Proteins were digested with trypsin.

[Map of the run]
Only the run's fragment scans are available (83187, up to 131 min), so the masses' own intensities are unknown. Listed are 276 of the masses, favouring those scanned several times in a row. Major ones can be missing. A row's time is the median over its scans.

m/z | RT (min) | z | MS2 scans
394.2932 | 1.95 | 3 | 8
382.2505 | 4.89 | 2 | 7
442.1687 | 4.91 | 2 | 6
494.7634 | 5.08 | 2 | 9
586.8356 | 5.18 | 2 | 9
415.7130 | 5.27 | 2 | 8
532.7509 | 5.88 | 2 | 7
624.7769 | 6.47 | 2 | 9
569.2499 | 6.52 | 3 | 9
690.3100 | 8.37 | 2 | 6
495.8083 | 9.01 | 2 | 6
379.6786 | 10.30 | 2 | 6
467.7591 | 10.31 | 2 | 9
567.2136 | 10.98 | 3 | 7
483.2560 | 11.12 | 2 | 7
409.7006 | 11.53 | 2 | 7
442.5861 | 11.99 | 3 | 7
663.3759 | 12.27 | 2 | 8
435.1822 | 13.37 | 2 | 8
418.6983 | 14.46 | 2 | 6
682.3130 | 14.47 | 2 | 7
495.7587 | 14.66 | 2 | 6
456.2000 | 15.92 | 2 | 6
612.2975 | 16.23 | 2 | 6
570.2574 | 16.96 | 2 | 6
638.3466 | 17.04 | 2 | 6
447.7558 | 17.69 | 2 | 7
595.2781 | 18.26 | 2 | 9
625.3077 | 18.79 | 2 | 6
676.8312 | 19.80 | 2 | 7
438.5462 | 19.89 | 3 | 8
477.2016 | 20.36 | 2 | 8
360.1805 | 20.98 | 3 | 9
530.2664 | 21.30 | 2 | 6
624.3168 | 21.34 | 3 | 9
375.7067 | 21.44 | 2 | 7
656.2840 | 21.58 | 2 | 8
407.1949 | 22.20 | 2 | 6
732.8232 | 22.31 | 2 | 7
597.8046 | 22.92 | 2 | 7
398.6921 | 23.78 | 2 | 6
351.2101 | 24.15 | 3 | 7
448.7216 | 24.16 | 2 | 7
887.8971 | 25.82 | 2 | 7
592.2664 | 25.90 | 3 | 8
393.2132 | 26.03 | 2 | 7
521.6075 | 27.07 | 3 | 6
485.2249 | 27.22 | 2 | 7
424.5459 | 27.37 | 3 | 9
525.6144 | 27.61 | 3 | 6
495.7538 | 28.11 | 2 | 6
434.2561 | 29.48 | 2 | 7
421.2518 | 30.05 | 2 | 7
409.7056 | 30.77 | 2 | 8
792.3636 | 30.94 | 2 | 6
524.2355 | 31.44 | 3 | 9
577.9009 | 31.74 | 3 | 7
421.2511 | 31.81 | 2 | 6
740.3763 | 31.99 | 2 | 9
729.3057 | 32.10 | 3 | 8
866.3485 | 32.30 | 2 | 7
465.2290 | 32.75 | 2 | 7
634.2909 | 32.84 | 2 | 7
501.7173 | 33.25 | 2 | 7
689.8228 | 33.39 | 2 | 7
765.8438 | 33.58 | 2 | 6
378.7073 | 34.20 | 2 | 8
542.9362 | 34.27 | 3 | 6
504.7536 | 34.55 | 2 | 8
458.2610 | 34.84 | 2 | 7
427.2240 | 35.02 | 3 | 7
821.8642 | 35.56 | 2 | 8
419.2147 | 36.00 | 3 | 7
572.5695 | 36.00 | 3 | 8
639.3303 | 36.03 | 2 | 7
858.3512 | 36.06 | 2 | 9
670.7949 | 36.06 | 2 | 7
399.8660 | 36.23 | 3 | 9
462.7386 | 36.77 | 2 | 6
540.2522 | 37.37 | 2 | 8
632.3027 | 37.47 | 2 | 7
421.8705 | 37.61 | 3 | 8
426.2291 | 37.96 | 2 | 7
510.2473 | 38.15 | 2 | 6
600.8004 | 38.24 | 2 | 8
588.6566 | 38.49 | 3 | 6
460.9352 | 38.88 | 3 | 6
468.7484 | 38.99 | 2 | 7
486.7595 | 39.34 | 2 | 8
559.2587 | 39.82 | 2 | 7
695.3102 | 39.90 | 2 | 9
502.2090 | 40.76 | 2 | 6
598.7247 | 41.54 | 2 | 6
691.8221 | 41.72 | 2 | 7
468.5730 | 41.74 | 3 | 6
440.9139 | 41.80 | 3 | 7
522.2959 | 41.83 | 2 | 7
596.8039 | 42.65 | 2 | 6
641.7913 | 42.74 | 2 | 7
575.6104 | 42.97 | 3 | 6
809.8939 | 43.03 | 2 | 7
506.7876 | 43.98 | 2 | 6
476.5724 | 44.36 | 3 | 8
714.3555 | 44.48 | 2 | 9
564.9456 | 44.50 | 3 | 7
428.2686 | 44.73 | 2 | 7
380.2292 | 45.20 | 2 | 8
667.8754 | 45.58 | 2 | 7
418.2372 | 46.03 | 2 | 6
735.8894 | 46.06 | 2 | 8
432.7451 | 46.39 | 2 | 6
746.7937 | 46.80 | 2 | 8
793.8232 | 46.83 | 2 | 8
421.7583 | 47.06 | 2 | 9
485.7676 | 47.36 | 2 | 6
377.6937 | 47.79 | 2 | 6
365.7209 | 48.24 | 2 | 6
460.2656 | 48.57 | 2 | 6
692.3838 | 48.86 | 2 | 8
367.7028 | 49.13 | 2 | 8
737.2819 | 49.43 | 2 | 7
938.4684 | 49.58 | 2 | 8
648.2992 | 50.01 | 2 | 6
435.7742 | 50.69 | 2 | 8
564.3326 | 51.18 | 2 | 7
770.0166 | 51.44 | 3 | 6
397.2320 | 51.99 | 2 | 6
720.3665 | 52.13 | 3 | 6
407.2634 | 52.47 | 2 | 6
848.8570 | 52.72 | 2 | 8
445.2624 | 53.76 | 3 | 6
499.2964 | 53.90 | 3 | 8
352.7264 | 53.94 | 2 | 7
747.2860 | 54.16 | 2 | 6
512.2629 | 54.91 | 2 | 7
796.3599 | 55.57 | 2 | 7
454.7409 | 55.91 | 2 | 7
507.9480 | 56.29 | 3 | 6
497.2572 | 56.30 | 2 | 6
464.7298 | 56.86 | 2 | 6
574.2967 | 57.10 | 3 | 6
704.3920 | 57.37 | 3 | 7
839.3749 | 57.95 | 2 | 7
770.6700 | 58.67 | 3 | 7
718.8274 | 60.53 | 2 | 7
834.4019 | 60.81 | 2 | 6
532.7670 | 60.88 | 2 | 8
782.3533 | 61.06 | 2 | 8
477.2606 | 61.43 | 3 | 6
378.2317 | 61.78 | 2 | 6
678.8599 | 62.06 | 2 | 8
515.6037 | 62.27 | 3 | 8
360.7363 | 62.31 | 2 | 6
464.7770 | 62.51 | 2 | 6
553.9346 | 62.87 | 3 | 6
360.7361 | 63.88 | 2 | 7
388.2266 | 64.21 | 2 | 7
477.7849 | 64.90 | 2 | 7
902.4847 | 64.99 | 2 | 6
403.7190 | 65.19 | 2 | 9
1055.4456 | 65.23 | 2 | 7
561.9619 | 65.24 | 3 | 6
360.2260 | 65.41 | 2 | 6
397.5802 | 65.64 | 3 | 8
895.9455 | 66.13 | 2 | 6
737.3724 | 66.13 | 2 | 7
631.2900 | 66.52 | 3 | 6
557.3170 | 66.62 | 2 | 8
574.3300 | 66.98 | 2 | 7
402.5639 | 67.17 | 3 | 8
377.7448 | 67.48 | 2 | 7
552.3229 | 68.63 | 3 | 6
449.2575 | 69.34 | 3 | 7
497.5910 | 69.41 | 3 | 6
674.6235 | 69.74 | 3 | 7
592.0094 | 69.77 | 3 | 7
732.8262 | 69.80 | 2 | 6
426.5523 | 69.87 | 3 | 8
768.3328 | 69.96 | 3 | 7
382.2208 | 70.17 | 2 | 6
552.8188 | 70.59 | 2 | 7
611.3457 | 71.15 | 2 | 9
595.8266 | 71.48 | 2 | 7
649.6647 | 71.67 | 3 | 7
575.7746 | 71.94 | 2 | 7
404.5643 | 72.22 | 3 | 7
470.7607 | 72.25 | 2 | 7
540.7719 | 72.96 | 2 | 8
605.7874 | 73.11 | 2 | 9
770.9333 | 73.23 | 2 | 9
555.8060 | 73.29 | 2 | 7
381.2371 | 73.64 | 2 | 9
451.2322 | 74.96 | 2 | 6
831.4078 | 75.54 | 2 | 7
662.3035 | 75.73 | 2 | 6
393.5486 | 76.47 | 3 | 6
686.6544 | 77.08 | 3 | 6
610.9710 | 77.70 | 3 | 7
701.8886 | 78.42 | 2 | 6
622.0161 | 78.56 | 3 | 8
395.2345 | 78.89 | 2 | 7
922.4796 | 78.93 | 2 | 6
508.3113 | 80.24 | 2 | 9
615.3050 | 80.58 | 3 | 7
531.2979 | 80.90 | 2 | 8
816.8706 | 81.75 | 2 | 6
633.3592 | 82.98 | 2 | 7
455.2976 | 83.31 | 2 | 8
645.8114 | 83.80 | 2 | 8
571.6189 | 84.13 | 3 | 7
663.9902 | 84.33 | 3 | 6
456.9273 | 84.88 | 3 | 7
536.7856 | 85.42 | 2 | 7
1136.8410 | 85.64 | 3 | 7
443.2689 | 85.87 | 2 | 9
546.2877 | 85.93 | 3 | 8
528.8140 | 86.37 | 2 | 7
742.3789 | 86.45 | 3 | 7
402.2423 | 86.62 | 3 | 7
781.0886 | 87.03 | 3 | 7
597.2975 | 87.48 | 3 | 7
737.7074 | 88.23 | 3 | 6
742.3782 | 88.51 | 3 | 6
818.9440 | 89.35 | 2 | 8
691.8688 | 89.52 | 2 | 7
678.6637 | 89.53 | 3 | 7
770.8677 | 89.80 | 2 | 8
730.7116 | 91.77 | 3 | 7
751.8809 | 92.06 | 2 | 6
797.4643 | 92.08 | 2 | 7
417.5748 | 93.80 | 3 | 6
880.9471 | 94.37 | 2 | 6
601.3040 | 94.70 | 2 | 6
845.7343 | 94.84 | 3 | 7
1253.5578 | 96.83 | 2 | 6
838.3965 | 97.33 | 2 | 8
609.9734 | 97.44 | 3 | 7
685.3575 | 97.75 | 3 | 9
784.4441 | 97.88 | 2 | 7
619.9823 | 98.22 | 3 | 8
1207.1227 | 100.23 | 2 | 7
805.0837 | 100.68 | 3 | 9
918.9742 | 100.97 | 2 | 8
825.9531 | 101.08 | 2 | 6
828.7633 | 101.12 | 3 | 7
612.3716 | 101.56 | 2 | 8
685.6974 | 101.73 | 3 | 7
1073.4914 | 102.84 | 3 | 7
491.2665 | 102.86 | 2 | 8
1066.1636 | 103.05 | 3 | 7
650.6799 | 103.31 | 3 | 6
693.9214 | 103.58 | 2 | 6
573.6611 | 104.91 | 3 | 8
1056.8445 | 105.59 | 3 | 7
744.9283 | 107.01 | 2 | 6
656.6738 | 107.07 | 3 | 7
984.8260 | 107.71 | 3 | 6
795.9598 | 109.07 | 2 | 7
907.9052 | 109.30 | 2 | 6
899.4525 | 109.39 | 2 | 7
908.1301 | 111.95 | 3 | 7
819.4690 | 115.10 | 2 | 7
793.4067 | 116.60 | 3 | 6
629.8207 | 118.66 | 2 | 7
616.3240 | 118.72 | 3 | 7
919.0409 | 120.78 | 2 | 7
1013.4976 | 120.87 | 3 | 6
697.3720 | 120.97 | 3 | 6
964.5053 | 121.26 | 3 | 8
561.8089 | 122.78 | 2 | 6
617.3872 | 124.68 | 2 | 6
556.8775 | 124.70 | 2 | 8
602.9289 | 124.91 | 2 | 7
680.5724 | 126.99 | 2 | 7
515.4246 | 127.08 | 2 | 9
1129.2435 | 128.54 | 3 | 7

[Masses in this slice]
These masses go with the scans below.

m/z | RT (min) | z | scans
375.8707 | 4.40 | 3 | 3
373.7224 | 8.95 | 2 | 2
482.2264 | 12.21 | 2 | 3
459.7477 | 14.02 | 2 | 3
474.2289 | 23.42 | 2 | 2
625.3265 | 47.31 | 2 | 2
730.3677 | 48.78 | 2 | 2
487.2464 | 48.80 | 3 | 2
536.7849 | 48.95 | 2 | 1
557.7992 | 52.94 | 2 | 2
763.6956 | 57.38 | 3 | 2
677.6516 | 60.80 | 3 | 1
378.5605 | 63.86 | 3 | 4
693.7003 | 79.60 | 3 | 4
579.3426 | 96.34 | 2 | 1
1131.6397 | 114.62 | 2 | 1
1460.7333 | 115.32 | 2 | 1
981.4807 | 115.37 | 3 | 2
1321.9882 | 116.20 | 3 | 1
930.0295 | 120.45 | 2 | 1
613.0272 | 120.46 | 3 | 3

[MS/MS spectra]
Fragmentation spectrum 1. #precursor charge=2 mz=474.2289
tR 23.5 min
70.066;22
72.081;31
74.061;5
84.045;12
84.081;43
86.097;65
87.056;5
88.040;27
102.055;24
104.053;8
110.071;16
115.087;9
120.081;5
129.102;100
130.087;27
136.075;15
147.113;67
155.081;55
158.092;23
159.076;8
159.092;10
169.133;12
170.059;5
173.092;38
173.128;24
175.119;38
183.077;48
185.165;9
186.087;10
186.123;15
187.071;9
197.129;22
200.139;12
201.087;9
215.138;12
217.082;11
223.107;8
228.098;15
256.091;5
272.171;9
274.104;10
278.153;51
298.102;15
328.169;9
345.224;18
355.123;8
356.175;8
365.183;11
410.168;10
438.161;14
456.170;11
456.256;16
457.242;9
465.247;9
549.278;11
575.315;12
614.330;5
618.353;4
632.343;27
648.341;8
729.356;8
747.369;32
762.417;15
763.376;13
Candidate peptides:
  EADGTPVMK (90%)
Peak labels: P immonium = 70.066 | V immonium = 72.081 | T immonium = 74.061 | E-H2O immonium = 84.045 | K-NH3 immonium = 84.081 | D immonium = 88.040 | a1+ = 102.055 | M immonium = 104.053 | y1-H2O+ = 129.102 | y1-NH3+ = 130.087 | y1+ = 147.113 | a2+ = 173.092 | b2-H2O+ = 183.077 | b2+ = 201.087 | internal DGT-H2O = 256.091 | internal DGT = 274.104 | y2+ = 278.153 | b3-H2O+ = 298.102 | internal PVM = 328.169 | b4-H2O+ = 355.123 | y7-H2O++ = 365.183 | b5-H2O+ = 456.170 | y4-NH3+ = 457.242 | y5+ = 575.315 | y6-H2O+ = 614.330 | y6+ = 632.343 | y7-H2O+ = 729.356 | y7+ = 747.369

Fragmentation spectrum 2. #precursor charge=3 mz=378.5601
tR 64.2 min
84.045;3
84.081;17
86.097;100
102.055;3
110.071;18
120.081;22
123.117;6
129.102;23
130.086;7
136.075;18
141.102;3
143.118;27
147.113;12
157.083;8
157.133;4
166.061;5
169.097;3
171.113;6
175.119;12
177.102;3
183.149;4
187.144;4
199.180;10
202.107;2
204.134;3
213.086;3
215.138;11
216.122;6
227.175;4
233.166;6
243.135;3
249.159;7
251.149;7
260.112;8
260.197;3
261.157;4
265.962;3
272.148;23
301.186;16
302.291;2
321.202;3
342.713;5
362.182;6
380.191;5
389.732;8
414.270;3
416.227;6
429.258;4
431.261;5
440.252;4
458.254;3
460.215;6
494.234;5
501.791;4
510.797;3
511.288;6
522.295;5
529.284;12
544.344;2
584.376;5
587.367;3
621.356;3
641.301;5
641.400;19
Candidate peptides:
  LEIHPLGIGGK (99%)
Peak labels: E-H2O immonium = 84.045 | K-NH3 immonium = 84.081 | L/I immonium = 86.097 | E immonium = 102.055 | H immonium = 110.071 | y1-H2O+ = 129.102 | y1-NH3+ = 130.086 | y1+ = 147.113 | y2+ = 204.134 | a2+ = 215.138 | b2+ = 243.135 | y3+ = 261.157 | y7++ = 321.202 | internal EIH-H2O = 362.182 | internal EIH = 380.191 | y8++ = 389.732 | y5+ = 431.261 | y10-H2O++ = 501.791 | y10++ = 510.797 | y6+ = 544.344 | y7+ = 641.400

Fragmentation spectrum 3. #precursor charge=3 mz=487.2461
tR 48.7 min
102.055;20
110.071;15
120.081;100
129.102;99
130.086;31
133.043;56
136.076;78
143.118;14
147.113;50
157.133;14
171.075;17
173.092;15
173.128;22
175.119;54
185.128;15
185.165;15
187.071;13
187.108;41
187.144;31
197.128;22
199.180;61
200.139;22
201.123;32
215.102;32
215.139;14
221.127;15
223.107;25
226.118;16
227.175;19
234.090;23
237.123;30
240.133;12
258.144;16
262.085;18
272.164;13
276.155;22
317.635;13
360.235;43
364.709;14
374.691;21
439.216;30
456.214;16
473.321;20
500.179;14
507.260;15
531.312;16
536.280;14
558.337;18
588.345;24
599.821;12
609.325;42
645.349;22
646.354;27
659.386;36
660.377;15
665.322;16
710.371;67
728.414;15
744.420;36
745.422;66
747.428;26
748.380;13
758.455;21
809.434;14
Candidate peptides:
  C(+57.02)TFNKVTGLYEK (99%)
Peak labels: E immonium = 102.055 | F immonium = 120.081 | y1-H2O+ = 129.102 | y1-NH3+ = 130.086 | a1+ = 133.043 | Y immonium = 136.076 | y1+ = 147.113 | a2+ = 234.090 | y2-H2O+ = 258.144 | b2+ = 262.085 | y2+ = 276.155 | b5-NH3++ = 317.635 | y3+ = 439.216 | y10++ = 599.821 | y5+ = 609.325 | y6+ = 710.371 | y7+ = 809.434

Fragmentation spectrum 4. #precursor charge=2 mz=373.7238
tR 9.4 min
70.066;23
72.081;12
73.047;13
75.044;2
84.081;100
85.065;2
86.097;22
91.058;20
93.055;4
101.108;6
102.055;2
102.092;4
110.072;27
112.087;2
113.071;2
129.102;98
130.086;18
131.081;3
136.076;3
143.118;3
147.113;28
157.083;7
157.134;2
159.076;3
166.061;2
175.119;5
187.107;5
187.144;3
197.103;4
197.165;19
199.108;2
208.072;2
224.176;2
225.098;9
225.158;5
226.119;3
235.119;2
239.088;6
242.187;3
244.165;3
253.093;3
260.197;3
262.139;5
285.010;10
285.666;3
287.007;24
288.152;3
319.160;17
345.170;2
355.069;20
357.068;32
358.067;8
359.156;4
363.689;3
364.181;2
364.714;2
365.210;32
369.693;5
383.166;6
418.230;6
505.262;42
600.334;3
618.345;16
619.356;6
Candidate peptides:
  KISVGDK (99%)
Peak labels: V immonium = 72.081 | K-NH3 immonium = 84.081 | L/I immonium = 86.097 | a1+ = 101.108 | y1-H2O+ = 129.102 | y1-NH3+ = 130.086 | y1+ = 147.113 | b2-H2O+ = 224.176 | b2-NH3+ = 225.158 | b2+ = 242.187 | y2+ = 262.139 | y3+ = 319.160 | internal SVGD = 359.156 | precursor-H2O++ = 364.714 | precursor-NH3++ = 365.210 | y4+ = 418.230 | y5+ = 505.262 | b6+ = 600.334 | y6+ = 618.345

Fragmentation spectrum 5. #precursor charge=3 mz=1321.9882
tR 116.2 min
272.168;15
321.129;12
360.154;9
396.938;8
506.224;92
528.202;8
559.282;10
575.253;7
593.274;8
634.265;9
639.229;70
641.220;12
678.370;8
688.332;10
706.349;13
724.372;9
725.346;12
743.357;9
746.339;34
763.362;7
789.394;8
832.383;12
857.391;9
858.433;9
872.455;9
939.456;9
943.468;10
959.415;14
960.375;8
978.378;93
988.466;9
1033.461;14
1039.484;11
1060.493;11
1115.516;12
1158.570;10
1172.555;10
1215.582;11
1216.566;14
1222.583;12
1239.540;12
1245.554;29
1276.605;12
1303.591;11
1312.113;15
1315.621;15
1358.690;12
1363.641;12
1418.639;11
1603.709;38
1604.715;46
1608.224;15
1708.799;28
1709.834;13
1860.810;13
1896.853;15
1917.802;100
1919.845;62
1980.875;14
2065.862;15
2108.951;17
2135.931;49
Candidate peptides: no confident match

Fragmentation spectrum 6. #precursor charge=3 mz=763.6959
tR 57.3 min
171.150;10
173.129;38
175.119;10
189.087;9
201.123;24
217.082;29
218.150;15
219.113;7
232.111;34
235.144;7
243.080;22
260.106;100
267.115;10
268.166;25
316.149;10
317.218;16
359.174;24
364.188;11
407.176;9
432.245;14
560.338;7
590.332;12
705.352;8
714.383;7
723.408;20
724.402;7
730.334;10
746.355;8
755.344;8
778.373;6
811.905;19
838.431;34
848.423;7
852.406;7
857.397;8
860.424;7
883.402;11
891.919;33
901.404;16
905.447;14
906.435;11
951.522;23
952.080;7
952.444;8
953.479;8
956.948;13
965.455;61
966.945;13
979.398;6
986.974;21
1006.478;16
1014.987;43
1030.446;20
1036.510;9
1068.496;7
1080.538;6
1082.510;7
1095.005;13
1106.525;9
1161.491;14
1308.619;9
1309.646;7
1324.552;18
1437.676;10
Candidate peptides:
  VC(+57.02)VFC(+57.02)GKENNEIDYKDVAK as its M+1 isotope (99%)
Peak labels: y2-NH3+ = 201.123 | y2+ = 218.150 | a2+ = 232.111 | b2+ = 260.106 | y3+ = 317.218 | b3+ = 359.174 | internal C(+57.02)VF = 407.176 | y4+ = 432.245 | y5+ = 560.338 | y6+ = 723.408 | y18+++ = 730.334 | y14++ = 811.905 | y7+ = 838.431 | y15-NH3++ = 883.402 | y15++ = 891.919 | y8+ = 951.522 | y16-NH3++ = 956.948 | y16++ = 965.455 | y17-NH3++ = 1006.478 | y17++ = 1014.987 | y18++ = 1095.005 | y12+ = 1437.676

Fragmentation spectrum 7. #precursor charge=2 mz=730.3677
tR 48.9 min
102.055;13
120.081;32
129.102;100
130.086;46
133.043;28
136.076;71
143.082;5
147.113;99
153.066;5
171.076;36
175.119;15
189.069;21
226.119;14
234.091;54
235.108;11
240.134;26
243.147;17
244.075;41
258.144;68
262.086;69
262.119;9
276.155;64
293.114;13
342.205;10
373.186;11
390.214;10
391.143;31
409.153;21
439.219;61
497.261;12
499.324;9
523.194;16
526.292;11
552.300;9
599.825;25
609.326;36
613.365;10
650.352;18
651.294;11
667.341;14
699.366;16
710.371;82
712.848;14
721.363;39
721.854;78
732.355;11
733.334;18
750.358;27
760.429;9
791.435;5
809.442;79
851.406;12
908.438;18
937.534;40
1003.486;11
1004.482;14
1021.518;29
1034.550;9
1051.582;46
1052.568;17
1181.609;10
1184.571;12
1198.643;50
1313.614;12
Same neutral mass as scan 3, in a different charge state and at about the same time. Shared peaks include scan 3's b2+, y1+, y2+, y3+, y5+, y6+, y7+ and y10++.
Candidate peptides:
  C(+57.02)TFNKVTGLYEK (99%)
Peak labels: E immonium = 102.055 | F immonium = 120.081 | y1-H2O+ = 129.102 | y1-NH3+ = 130.086 | a1+ = 133.043 | Y immonium = 136.076 | y1+ = 147.113 | a2+ = 234.091 | internal NK = 243.147 | b2-H2O+ = 244.075 | y2-H2O+ = 258.144 | b2+ = 262.086 | internal FN = 262.119 | y2+ = 276.155 | internal YE = 293.114 | internal FNK = 390.214 | b3-H2O+ = 391.143 | b3+ = 409.153 | y3+ = 439.219 | b4+ = 523.194 | y9++ = 526.292 | y4+ = 552.300 | y10++ = 599.825 | y5+ = 609.326 | y11++ = 650.352 | b5+ = 651.294 | y6+ = 710.371 | precursor-H2O++ = 721.363 | precursor-NH3++ = 721.854 | b6-H2O+ = 732.355 | b6-NH3+ = 733.334 | b6+ = 750.358 | y7-H2O+ = 791.435 | y7+ = 809.442 | b7+ = 851.406 | b8+ = 908.438 | y8+ = 937.534 | b9-H2O+ = 1003.486 | b9-NH3+ = 1004.482 | b9+ = 1021.518 | y9-NH3+ = 1034.550 | y9+ = 1051.582 | y10-NH3+ = 1181.609 | b10+ = 1184.571 | y10+ = 1198.643 | b11+ = 1313.614

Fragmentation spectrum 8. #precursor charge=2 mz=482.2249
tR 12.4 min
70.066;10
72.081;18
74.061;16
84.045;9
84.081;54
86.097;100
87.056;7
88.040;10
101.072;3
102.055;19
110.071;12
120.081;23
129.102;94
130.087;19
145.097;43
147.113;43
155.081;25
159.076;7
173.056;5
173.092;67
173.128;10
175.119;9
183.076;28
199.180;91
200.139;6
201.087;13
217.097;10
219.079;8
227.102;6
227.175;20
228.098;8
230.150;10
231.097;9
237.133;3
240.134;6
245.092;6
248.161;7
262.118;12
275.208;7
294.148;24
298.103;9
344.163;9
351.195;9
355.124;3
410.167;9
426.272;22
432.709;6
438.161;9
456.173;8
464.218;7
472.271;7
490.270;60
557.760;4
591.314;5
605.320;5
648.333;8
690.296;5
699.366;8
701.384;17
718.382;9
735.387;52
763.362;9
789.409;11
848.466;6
Compared with scan 1, the neutral mass is about 15.99 Da heavier. The peaks in common include that scan's b2+ and y1+. Shifted by that mass: that scan's y2+ to 294.148, y5+ to 591.314, y6+ to 648.333, y7+ to 763.362.
Candidate peptides:
  EADGTPVM(+15.99)K (95%)
Peak labels: P immonium = 70.066 | V immonium = 72.081 | T immonium = 74.061 | E-H2O immonium = 84.045 | K-NH3 immonium = 84.081 | D immonium = 88.040 | a1+ = 102.055 | y1-H2O+ = 129.102 | y1-NH3+ = 130.087 | y1+ = 147.113 | a2+ = 173.092 | b2-H2O+ = 183.076 | b2+ = 201.087 | y2-CH4SO+ = 230.150 | y2+ = 294.148 | b3-H2O+ = 298.103 | internal PVM(+15.99) = 344.163 | b4-H2O+ = 355.124 | y4-CH4SO+ = 426.272 | b5-H2O+ = 456.173 | y4+ = 490.270 | y5+ = 591.314 | y6+ = 648.333 | y7-CH4SO+ = 699.366 | y7+ = 763.362

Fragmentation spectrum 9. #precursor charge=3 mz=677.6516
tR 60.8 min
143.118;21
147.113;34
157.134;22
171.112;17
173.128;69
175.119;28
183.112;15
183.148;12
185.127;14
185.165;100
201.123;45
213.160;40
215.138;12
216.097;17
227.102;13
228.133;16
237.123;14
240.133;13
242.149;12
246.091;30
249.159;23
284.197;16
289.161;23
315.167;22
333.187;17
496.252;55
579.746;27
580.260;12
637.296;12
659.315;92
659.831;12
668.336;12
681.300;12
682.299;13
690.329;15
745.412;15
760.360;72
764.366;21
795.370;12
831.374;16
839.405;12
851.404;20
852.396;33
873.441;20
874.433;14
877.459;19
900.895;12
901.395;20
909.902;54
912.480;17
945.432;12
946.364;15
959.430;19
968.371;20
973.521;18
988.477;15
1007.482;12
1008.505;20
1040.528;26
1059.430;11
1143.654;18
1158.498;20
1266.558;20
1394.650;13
Candidate peptides:
  LVDDGHKDYDITYYTGR (99%)
Peak labels: y1+ = 175.119 | a2+ = 185.165 | b2+ = 213.160 | internal IT = 215.138 | y3+ = 333.187 | y4+ = 496.252 | b10++ = 579.746 | b6+ = 637.296 | y5+ = 659.315 | y6+ = 760.360 | y14++ = 852.396 | y7+ = 873.441 | y15-H2O++ = 900.895 | y15-NH3++ = 901.395 | y15++ = 909.902 | y16++ = 959.430 | y8+ = 988.477 | b10+ = 1158.498 | y10+ = 1266.558 | y11+ = 1394.650

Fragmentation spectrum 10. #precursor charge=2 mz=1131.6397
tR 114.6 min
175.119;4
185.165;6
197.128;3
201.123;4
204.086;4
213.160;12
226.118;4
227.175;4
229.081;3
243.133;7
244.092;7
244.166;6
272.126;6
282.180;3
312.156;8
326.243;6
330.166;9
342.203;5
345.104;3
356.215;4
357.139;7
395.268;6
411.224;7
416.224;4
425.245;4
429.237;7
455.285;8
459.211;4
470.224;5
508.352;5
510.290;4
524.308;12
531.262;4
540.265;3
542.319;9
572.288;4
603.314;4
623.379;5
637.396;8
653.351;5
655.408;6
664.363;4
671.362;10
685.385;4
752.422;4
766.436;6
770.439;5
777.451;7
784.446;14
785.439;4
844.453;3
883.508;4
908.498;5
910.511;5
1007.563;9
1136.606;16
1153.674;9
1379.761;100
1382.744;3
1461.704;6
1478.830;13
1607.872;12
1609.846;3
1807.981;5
Candidate peptides:
  VILESIEVPEPVIQLMVEPK (99%)
Peak labels: a2+ = 185.165 | internal VP = 197.128 | internal SI = 201.123 | b2+ = 213.160 | internal IL = 227.175 | internal LE = 243.133 | y2+ = 244.166 | internal LES-H2O = 312.156 | b3+ = 326.243 | internal LES = 330.166 | internal IEV = 342.203 | internal ILE = 356.215 | internal SIEV = 429.237 | b4+ = 455.285 | internal ESIE = 459.211 | b5-H2O+ = 524.308 | b5+ = 542.319 | y5+ = 603.314 | b6-H2O+ = 637.396 | b6+ = 655.408 | internal PEPVIQ = 664.363 | b7-H2O+ = 766.436 | b7+ = 784.446 | y7+ = 844.453 | b8+ = 883.508 | y10+ = 1153.674 | y12+ = 1379.761 | y13+ = 1478.830 | y14+ = 1607.872 | y16+ = 1807.981

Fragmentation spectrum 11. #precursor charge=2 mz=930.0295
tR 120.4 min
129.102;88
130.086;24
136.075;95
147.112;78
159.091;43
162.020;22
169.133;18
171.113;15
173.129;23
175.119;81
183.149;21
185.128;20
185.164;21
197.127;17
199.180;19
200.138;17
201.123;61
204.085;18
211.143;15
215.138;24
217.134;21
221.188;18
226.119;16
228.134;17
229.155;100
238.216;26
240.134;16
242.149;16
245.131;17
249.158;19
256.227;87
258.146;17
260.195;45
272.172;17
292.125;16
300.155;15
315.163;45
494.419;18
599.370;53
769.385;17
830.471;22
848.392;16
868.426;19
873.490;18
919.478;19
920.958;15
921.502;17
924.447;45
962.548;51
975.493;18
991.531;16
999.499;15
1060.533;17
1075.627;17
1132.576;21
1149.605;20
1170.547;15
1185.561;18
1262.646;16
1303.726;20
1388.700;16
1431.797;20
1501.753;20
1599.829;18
Candidate peptides:
  ISNIQDILPLLEEVLK + a sodium ion in place of a proton (+21.982 Da) (site open) (90%)
Peak labels: y1-H2O+ = 129.102 | y1-NH3+ = 130.086 | y1+ = 147.112 | a2+ = 173.129 | b2+ = 201.123 | y2+ = 260.195 | b3+ = 315.163 | y15++ = 873.490 | precursor-NH3++ = 921.502 | y8+ = 962.548 | y9+ = 1075.627 | y11+ = 1303.726 | y12+ = 1431.797 | b14+ = 1599.829

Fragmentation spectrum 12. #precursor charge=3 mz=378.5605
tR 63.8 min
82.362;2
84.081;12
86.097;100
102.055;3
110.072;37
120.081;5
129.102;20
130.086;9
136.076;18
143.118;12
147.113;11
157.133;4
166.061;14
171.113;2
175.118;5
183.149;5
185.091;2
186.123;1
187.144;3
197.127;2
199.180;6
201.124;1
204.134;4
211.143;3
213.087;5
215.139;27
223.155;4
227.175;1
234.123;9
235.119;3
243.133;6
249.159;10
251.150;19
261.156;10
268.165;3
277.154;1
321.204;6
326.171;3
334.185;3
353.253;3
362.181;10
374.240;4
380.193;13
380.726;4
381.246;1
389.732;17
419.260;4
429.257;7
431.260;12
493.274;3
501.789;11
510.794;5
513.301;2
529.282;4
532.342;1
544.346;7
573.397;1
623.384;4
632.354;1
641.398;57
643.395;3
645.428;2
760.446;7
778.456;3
The same precursor as scan 2 and at about the same time. Recurring here: scan 2's y2+, y3+, y5+, y6+, y7+, y7++, y8++ and y10++.
Candidate peptides:
  LEIHPLGIGGK (99%)
Peak labels: K-NH3 immonium = 84.081 | L/I immonium = 86.097 | E immonium = 102.055 | H immonium = 110.072 | y1-H2O+ = 129.102 | y1-NH3+ = 130.086 | internal LG-CO = 143.118 | y1+ = 147.113 | internal LG = 171.113 | internal PL-CO = 183.149 | y2-H2O+ = 186.123 | y2+ = 204.134 | internal PL = 211.143 | a2+ = 215.139 | internal IH-CO = 223.155 | internal HP = 235.119 | b2+ = 243.133 | internal IH = 251.150 | y3+ = 261.156 | internal PLG = 268.165 | y7++ = 321.204 | internal EIH-H2O = 362.181 | y4+ = 374.240 | internal EIH = 380.193 | b7++ = 380.726 | y8++ = 389.732 | y5+ = 431.260 | b4+ = 493.274 | y10-H2O++ = 501.789 | y10++ = 510.794 | y6+ = 544.346 | y7+ = 641.398 | y8+ = 778.456

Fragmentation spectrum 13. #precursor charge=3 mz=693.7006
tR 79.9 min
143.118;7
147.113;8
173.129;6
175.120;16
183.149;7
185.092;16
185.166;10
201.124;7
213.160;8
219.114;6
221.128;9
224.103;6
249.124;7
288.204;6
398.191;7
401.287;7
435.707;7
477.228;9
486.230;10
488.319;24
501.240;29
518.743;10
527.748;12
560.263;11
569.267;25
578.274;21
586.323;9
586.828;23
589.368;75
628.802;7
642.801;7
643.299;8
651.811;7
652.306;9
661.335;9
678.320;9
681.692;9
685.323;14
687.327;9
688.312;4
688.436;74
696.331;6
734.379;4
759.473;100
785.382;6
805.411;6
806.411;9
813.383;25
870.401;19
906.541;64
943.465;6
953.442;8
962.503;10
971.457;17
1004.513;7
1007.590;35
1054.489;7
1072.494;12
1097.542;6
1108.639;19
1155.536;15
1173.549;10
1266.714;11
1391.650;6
Candidate peptides:
  SRQEPSQGTTTFAVTSILR (99%)
Peak labels: internal VT-CO = 173.129 | y1+ = 175.120 | internal PS = 185.092 | internal VT = 201.124 | internal FA = 219.114 | internal TF-CO = 221.128 | internal TF = 249.124 | y2+ = 288.204 | b7-H2O++ = 398.191 | y3+ = 401.287 | b8++ = 435.707 | b9-H2O++ = 477.228 | b9++ = 486.230 | y4+ = 488.319 | b4+ = 501.240 | b10-H2O++ = 527.748 | b11-H2O++ = 578.274 | y5+ = 589.368 | b12-H2O++ = 651.811 | b12-NH3++ = 652.306 | b6+ = 685.323 | b13-H2O++ = 687.327 | y6+ = 688.436 | b13++ = 696.331 | y7+ = 759.473 | b7+ = 813.383 | b8+ = 870.401 | y8+ = 906.541 | a9+ = 943.465 | b9-H2O+ = 953.442 | b9+ = 971.457 | y9+ = 1007.590 | b10-H2O+ = 1054.489 | b10+ = 1072.494 | y10+ = 1108.639 | b11-H2O+ = 1155.536 | b11+ = 1173.549 | y12+ = 1266.714 | b13+ = 1391.650

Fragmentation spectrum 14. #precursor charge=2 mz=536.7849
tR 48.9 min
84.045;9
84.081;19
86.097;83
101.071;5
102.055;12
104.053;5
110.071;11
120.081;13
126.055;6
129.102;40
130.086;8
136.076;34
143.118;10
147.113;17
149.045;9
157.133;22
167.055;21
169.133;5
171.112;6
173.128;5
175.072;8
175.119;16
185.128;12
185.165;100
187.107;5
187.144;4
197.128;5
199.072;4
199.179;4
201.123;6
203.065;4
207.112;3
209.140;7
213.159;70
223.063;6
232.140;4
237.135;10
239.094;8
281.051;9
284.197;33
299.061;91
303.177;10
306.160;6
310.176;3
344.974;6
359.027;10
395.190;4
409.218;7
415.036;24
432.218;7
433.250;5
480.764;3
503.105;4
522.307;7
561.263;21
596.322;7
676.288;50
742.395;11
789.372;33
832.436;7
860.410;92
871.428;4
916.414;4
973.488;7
Candidate peptides:
  VLAIDEEAGR (99%)
Peak labels: E-H2O immonium = 84.045 | L/I immonium = 86.097 | E immonium = 102.055 | internal LA-CO = 157.133 | y1+ = 175.119 | internal LA = 185.128 | a2+ = 185.165 | b2+ = 213.159 | y2+ = 232.140 | b3+ = 284.197 | y3+ = 303.177 | y7++ = 395.190 | y4+ = 432.218 | y5+ = 561.263 | y6+ = 676.288 | y7+ = 789.372 | y8+ = 860.410 | y9+ = 973.488

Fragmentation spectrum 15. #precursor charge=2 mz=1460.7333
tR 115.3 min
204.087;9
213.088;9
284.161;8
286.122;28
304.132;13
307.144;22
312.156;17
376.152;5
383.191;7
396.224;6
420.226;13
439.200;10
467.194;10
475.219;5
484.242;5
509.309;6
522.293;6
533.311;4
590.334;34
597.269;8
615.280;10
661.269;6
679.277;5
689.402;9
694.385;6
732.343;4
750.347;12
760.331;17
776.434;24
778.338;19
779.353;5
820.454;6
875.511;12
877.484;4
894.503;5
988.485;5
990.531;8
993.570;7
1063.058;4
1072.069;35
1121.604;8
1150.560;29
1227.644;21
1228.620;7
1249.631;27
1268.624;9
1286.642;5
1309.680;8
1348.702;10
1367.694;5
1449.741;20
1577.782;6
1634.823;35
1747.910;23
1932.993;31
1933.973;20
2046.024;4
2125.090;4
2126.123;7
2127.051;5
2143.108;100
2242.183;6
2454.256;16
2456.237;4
Candidate peptides:
  ATMYPDVPIGQLGQTVVC(+57.02)DVSVGLIC(+57.02)K (99%)
Peak labels: internal PD = 213.088 | b3-H2O+ = 286.122 | b3+ = 304.132 | y2+ = 307.144 | internal PDV = 312.156 | internal YPD = 376.152 | internal PIGQ = 396.224 | y3+ = 420.226 | a4+ = 439.200 | b4+ = 467.194 | internal YPDV = 475.219 | internal PIGQL = 509.309 | internal PDVPI = 522.293 | y4+ = 533.311 | y5+ = 590.334 | b6-H2O+ = 661.269 | b6+ = 679.277 | y6+ = 689.402 | a7+ = 750.347 | b7-H2O+ = 760.331 | y7+ = 776.434 | b7+ = 778.338 | y8+ = 875.511 | b9+ = 988.485 | y9+ = 990.531 | y20-H2O++ = 1063.058 | y20++ = 1072.069 | y21++ = 1121.604 | y10+ = 1150.560 | y23++ = 1227.644 | y11+ = 1249.631 | b12-H2O+ = 1268.624 | b12+ = 1286.642 | y12+ = 1348.702 | y13+ = 1449.741 | y15+ = 1634.823 | y16+ = 1747.910 | y18+ = 1932.993 | y20-H2O+ = 2125.090 | y20-NH3+ = 2126.123 | b20-H2O+ = 2127.051 | y20+ = 2143.108 | y21+ = 2242.183 | y23+ = 2454.256

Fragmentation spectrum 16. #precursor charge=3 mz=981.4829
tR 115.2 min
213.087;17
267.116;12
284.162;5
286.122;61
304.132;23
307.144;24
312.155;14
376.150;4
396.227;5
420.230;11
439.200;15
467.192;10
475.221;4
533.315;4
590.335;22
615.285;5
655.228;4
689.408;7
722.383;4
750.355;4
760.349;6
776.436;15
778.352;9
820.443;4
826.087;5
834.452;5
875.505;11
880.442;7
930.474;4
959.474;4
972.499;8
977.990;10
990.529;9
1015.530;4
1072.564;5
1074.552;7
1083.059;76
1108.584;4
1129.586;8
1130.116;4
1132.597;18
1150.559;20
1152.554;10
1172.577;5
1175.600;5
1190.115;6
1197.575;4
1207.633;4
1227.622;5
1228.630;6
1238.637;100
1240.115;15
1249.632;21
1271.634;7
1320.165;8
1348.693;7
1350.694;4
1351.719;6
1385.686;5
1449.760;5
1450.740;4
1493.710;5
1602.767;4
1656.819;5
Candidate peptides: unknown

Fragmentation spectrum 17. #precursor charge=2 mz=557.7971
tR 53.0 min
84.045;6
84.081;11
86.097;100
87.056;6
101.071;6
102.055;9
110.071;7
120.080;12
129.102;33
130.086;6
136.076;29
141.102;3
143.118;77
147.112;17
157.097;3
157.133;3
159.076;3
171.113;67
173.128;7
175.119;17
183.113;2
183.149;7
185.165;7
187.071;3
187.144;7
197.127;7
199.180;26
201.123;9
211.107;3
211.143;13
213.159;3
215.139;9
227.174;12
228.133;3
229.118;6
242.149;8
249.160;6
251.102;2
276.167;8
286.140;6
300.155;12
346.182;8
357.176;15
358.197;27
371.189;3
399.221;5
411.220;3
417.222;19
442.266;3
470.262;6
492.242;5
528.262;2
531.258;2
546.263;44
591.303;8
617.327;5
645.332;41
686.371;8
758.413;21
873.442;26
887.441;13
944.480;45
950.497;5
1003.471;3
Candidate peptides:
  AVADLVEAGNR (99%)
Peak labels: E-H2O immonium = 84.045 | L/I immonium = 86.097 | N immonium = 87.056 | E immonium = 102.055 | a2+ = 143.118 | internal AD-CO = 159.076 | b2+ = 171.113 | y1+ = 175.119 | internal LV-CO = 185.165 | internal AD = 187.071 | internal DL-CO = 201.123 | internal LV = 213.159 | internal DL = 229.118 | b3+ = 242.149 | internal VAD = 286.140 | internal ADL = 300.155 | y3+ = 346.182 | b4+ = 357.176 | internal VADL = 399.221 | y4+ = 417.222 | a5+ = 442.266 | b5+ = 470.262 | y5+ = 546.263 | y6+ = 645.332 | y7+ = 758.413 | y8+ = 873.442 | y9+ = 944.480

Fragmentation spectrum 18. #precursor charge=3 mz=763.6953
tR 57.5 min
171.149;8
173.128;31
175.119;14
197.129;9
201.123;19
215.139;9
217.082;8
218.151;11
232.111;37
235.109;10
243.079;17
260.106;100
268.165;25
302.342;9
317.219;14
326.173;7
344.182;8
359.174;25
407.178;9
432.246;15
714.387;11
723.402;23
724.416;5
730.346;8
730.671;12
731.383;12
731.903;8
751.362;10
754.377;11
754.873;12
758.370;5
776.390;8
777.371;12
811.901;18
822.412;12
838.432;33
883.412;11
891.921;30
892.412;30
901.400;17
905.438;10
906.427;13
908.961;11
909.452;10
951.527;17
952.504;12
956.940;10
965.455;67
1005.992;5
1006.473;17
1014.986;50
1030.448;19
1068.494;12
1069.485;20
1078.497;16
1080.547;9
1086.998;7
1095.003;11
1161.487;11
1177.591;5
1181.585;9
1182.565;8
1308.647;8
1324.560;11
Candidate peptides:
  VC(+57.02)VFC(+57.02)GKENNEIDYKDVAK as its M+1 isotope (99%)
Peak labels: y2-NH3+ = 201.123 | y2+ = 218.151 | a2+ = 232.111 | b2+ = 260.106 | y3+ = 317.219 | b3+ = 359.174 | y4+ = 432.246 | y6+ = 723.402 | y14++ = 811.901 | y7+ = 838.432 | y15-NH3++ = 883.412 | y15++ = 891.921 | y8+ = 951.527 | y16-NH3++ = 956.940 | y16++ = 965.455 | y17-H2O++ = 1005.992 | y17-NH3++ = 1006.473 | y17++ = 1014.986 | y9+ = 1080.547 | y18++ = 1095.003 | y10-NH3+ = 1177.591 | y11+ = 1308.647

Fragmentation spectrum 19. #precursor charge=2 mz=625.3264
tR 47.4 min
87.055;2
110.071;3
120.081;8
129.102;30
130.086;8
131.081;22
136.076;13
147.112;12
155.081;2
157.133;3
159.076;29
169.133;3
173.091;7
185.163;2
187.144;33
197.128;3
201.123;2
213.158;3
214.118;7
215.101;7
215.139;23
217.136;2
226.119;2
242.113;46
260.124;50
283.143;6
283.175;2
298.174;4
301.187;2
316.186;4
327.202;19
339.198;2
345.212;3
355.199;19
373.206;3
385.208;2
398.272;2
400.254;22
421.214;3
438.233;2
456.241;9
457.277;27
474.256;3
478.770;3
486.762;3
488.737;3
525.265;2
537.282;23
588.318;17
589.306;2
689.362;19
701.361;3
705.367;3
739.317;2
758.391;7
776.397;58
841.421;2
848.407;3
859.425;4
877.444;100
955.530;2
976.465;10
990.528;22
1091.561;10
Candidate peptides:
  SATLTSTMGPGVK (99%)
Peak labels: y1-H2O+ = 129.102 | y1-NH3+ = 130.086 | a2+ = 131.081 | y1+ = 147.112 | internal GP = 155.081 | b2+ = 159.076 | internal AT = 173.091 | internal TL-CO = 187.144 | internal TL-H2O = 197.128 | internal TL = 215.139 | b3-H2O+ = 242.113 | b3+ = 260.124 | internal TLT-H2O = 298.174 | internal TLT = 316.186 | a4+ = 345.212 | b4-H2O+ = 355.199 | b4+ = 373.206 | y4+ = 400.254 | b5-H2O+ = 456.241 | y5+ = 457.277 | b5+ = 474.256 | y10-H2O++ = 486.762 | y11-H2O++ = 537.282 | y6+ = 588.318 | y7+ = 689.362 | y8-H2O+ = 758.391 | y8+ = 776.397 | y9-H2O+ = 859.425 | y9+ = 877.444 | y10+ = 990.528

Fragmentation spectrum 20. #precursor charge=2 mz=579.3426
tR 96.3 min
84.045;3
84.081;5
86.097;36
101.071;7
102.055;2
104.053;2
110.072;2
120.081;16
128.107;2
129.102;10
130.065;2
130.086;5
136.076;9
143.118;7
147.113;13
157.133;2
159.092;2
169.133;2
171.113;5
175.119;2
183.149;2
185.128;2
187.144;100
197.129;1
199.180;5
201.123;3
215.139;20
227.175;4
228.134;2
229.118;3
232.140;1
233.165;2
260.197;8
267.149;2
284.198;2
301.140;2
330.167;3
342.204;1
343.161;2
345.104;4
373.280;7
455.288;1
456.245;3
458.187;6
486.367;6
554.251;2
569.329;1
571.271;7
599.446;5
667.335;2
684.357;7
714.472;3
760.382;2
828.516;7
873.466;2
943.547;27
Candidate peptides:
  TLDNDILLIK (99%)
Peak labels: K-NH3 immonium = 84.081 | L/I immonium = 86.097 | y1-H2O+ = 129.102 | y1-NH3+ = 130.086 | y1+ = 147.113 | a2+ = 187.144 | b2-H2O+ = 197.129 | internal IL-CO = 199.180 | internal LD-CO = 201.123 | b2+ = 215.139 | internal IL = 227.175 | internal LD = 229.118 | y2+ = 260.197 | b3+ = 330.167 | internal DIL = 342.204 | internal LDN = 343.161 | internal DND = 345.104 | y3+ = 373.280 | internal DILL = 455.288 | internal NDIL = 456.245 | internal LDND = 458.187 | y4+ = 486.367 | y5+ = 599.446 | y6+ = 714.472 | y7+ = 828.516 | y8+ = 943.547

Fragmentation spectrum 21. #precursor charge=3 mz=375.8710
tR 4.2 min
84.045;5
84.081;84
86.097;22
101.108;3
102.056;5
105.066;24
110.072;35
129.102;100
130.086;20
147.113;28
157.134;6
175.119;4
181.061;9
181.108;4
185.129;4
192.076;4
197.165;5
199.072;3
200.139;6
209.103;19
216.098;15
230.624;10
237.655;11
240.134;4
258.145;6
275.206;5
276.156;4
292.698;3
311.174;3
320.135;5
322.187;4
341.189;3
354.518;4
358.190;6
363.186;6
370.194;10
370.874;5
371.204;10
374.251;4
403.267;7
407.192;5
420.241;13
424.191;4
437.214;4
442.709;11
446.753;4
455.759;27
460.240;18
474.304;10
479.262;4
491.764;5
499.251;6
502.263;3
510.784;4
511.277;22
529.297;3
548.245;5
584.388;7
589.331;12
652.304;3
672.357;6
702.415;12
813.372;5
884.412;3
Candidate peptides:
  SQAHIDAGAKK (75%)
  SQAHIN(+0.98)AGAKK (15%)
Peak labels, assuming the first: Q-NH3 immonium = 84.045 | K-NH3 immonium = 84.081 | L/I immonium = 86.097 | K immonium = 101.108 | H immonium = 110.072 | y1-H2O+ = 129.102 | y1-NH3+ = 130.086 | y1+ = 147.113 | b2-NH3+ = 199.072 | b2+ = 216.098 | y5++ = 237.655 | y2+ = 275.206 | internal AHI = 322.187 | precursor-NH3+++ = 370.194 | y4+ = 403.267 | y8++ = 420.241 | b4+ = 424.191 | internal AHID = 437.214 | y9-H2O++ = 446.753 | y9++ = 455.759 | y5+ = 474.304 | y10-H2O++ = 510.784 | y10-NH3++ = 511.277 | y6+ = 589.331 | b6+ = 652.304 | y7+ = 702.415

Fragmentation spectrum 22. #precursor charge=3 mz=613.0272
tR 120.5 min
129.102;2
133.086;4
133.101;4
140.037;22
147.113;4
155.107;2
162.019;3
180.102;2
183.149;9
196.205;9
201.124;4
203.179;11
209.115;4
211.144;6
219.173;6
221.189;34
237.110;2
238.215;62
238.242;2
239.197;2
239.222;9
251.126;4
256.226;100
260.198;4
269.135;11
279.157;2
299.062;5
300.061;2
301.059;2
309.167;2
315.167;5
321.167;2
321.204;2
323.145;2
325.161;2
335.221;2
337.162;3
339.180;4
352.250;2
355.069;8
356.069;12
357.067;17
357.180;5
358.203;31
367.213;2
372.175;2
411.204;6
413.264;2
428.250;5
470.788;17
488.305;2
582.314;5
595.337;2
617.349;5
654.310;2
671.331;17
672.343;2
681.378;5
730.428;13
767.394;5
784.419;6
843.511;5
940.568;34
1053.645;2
Relative to scan 11, the neutral mass is about 21.98 Da lighter. The peaks in common include scan 11's b2+, b3+, y1+ and y2+. Shifted by that mass: scan 11's y8+ to 940.568, y9+ to 1053.645.
Candidate peptides:
  ISNIQDILPLLEEVLK (99%)
Peak labels: y1-H2O+ = 129.102 | y1+ = 147.113 | b2+ = 201.124 | y2+ = 260.198 | b3+ = 315.167 | internal LEE = 372.175 | y7-H2O++ = 413.264 | b4+ = 428.250 | y8++ = 470.788 | y4+ = 488.305 | internal PLLEE = 582.314 | y5+ = 617.349 | b6-NH3+ = 654.310 | b6+ = 671.331 | internal PLLEEV = 681.378 | y6+ = 730.428 | b7-NH3+ = 767.394 | b7+ = 784.419 | y7+ = 843.511 | y8+ = 940.568 | y9+ = 1053.645

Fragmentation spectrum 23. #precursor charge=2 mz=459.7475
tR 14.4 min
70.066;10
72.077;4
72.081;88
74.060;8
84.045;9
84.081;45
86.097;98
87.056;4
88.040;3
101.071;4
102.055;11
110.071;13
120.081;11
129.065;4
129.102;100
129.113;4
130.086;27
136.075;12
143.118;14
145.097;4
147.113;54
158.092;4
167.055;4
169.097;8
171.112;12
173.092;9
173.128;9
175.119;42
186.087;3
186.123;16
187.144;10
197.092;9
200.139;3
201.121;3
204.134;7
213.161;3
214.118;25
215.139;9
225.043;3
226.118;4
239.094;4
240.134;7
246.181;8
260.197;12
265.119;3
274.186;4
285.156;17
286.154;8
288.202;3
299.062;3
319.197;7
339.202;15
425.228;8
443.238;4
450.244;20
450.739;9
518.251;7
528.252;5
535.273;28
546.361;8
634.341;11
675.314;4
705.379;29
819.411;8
Candidate peptides:
  VNAVSETAK (95%)
Peak labels: V immonium = 72.081 | T immonium = 74.060 | E-H2O immonium = 84.045 | K-NH3 immonium = 84.081 | N immonium = 87.056 | E immonium = 102.055 | y1-H2O+ = 129.102 | y1-NH3+ = 130.086 | y1+ = 147.113 | a2+ = 186.123 | b2-NH3+ = 197.092 | y2-H2O+ = 200.139 | y2-NH3+ = 201.121 | b2+ = 214.118 | b3+ = 285.156 | y3+ = 319.197 | precursor-H2O++ = 450.739 | y5-NH3+ = 518.251 | y5+ = 535.273 | y6+ = 634.341 | y7+ = 705.379 | y8+ = 819.411

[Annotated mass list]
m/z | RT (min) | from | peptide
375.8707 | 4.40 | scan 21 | SQAHIDAGAKK (uncertain)
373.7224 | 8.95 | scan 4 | KISVGDK
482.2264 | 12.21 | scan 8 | EADGTPVM(+15.99)K
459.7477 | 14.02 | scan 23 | VNAVSETAK
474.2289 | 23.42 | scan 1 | EADGTPVMK
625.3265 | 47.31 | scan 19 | SATLTSTMGPGVK
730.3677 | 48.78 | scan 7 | C(+57.02)TFNKVTGLYEK
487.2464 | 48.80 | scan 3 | C(+57.02)TFNKVTGLYEK
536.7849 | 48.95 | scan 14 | VLAIDEEAGR
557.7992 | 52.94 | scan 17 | AVADLVEAGNR
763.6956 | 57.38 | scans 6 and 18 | VC(+57.02)VFC(+57.02)GKENNEIDYKDVAK as its M+1 isotope
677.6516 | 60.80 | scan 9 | LVDDGHKDYDITYYTGR
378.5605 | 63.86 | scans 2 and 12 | LEIHPLGIGGK
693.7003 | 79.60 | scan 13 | SRQEPSQGTTTFAVTSILR
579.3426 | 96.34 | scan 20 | TLDNDILLIK
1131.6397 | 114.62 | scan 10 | VILESIEVPEPVIQLMVEPK
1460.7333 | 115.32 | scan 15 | ATMYPDVPIGQLGQTVVC(+57.02)DVSVGLIC(+57.02)K
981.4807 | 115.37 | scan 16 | unknown
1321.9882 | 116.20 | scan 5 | unknown
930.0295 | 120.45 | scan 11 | ISNIQDILPLLEEVLK + a sodium ion in place of a proton (+21.982 Da) (site open)
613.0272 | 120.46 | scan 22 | ISNIQDILPLLEEVLK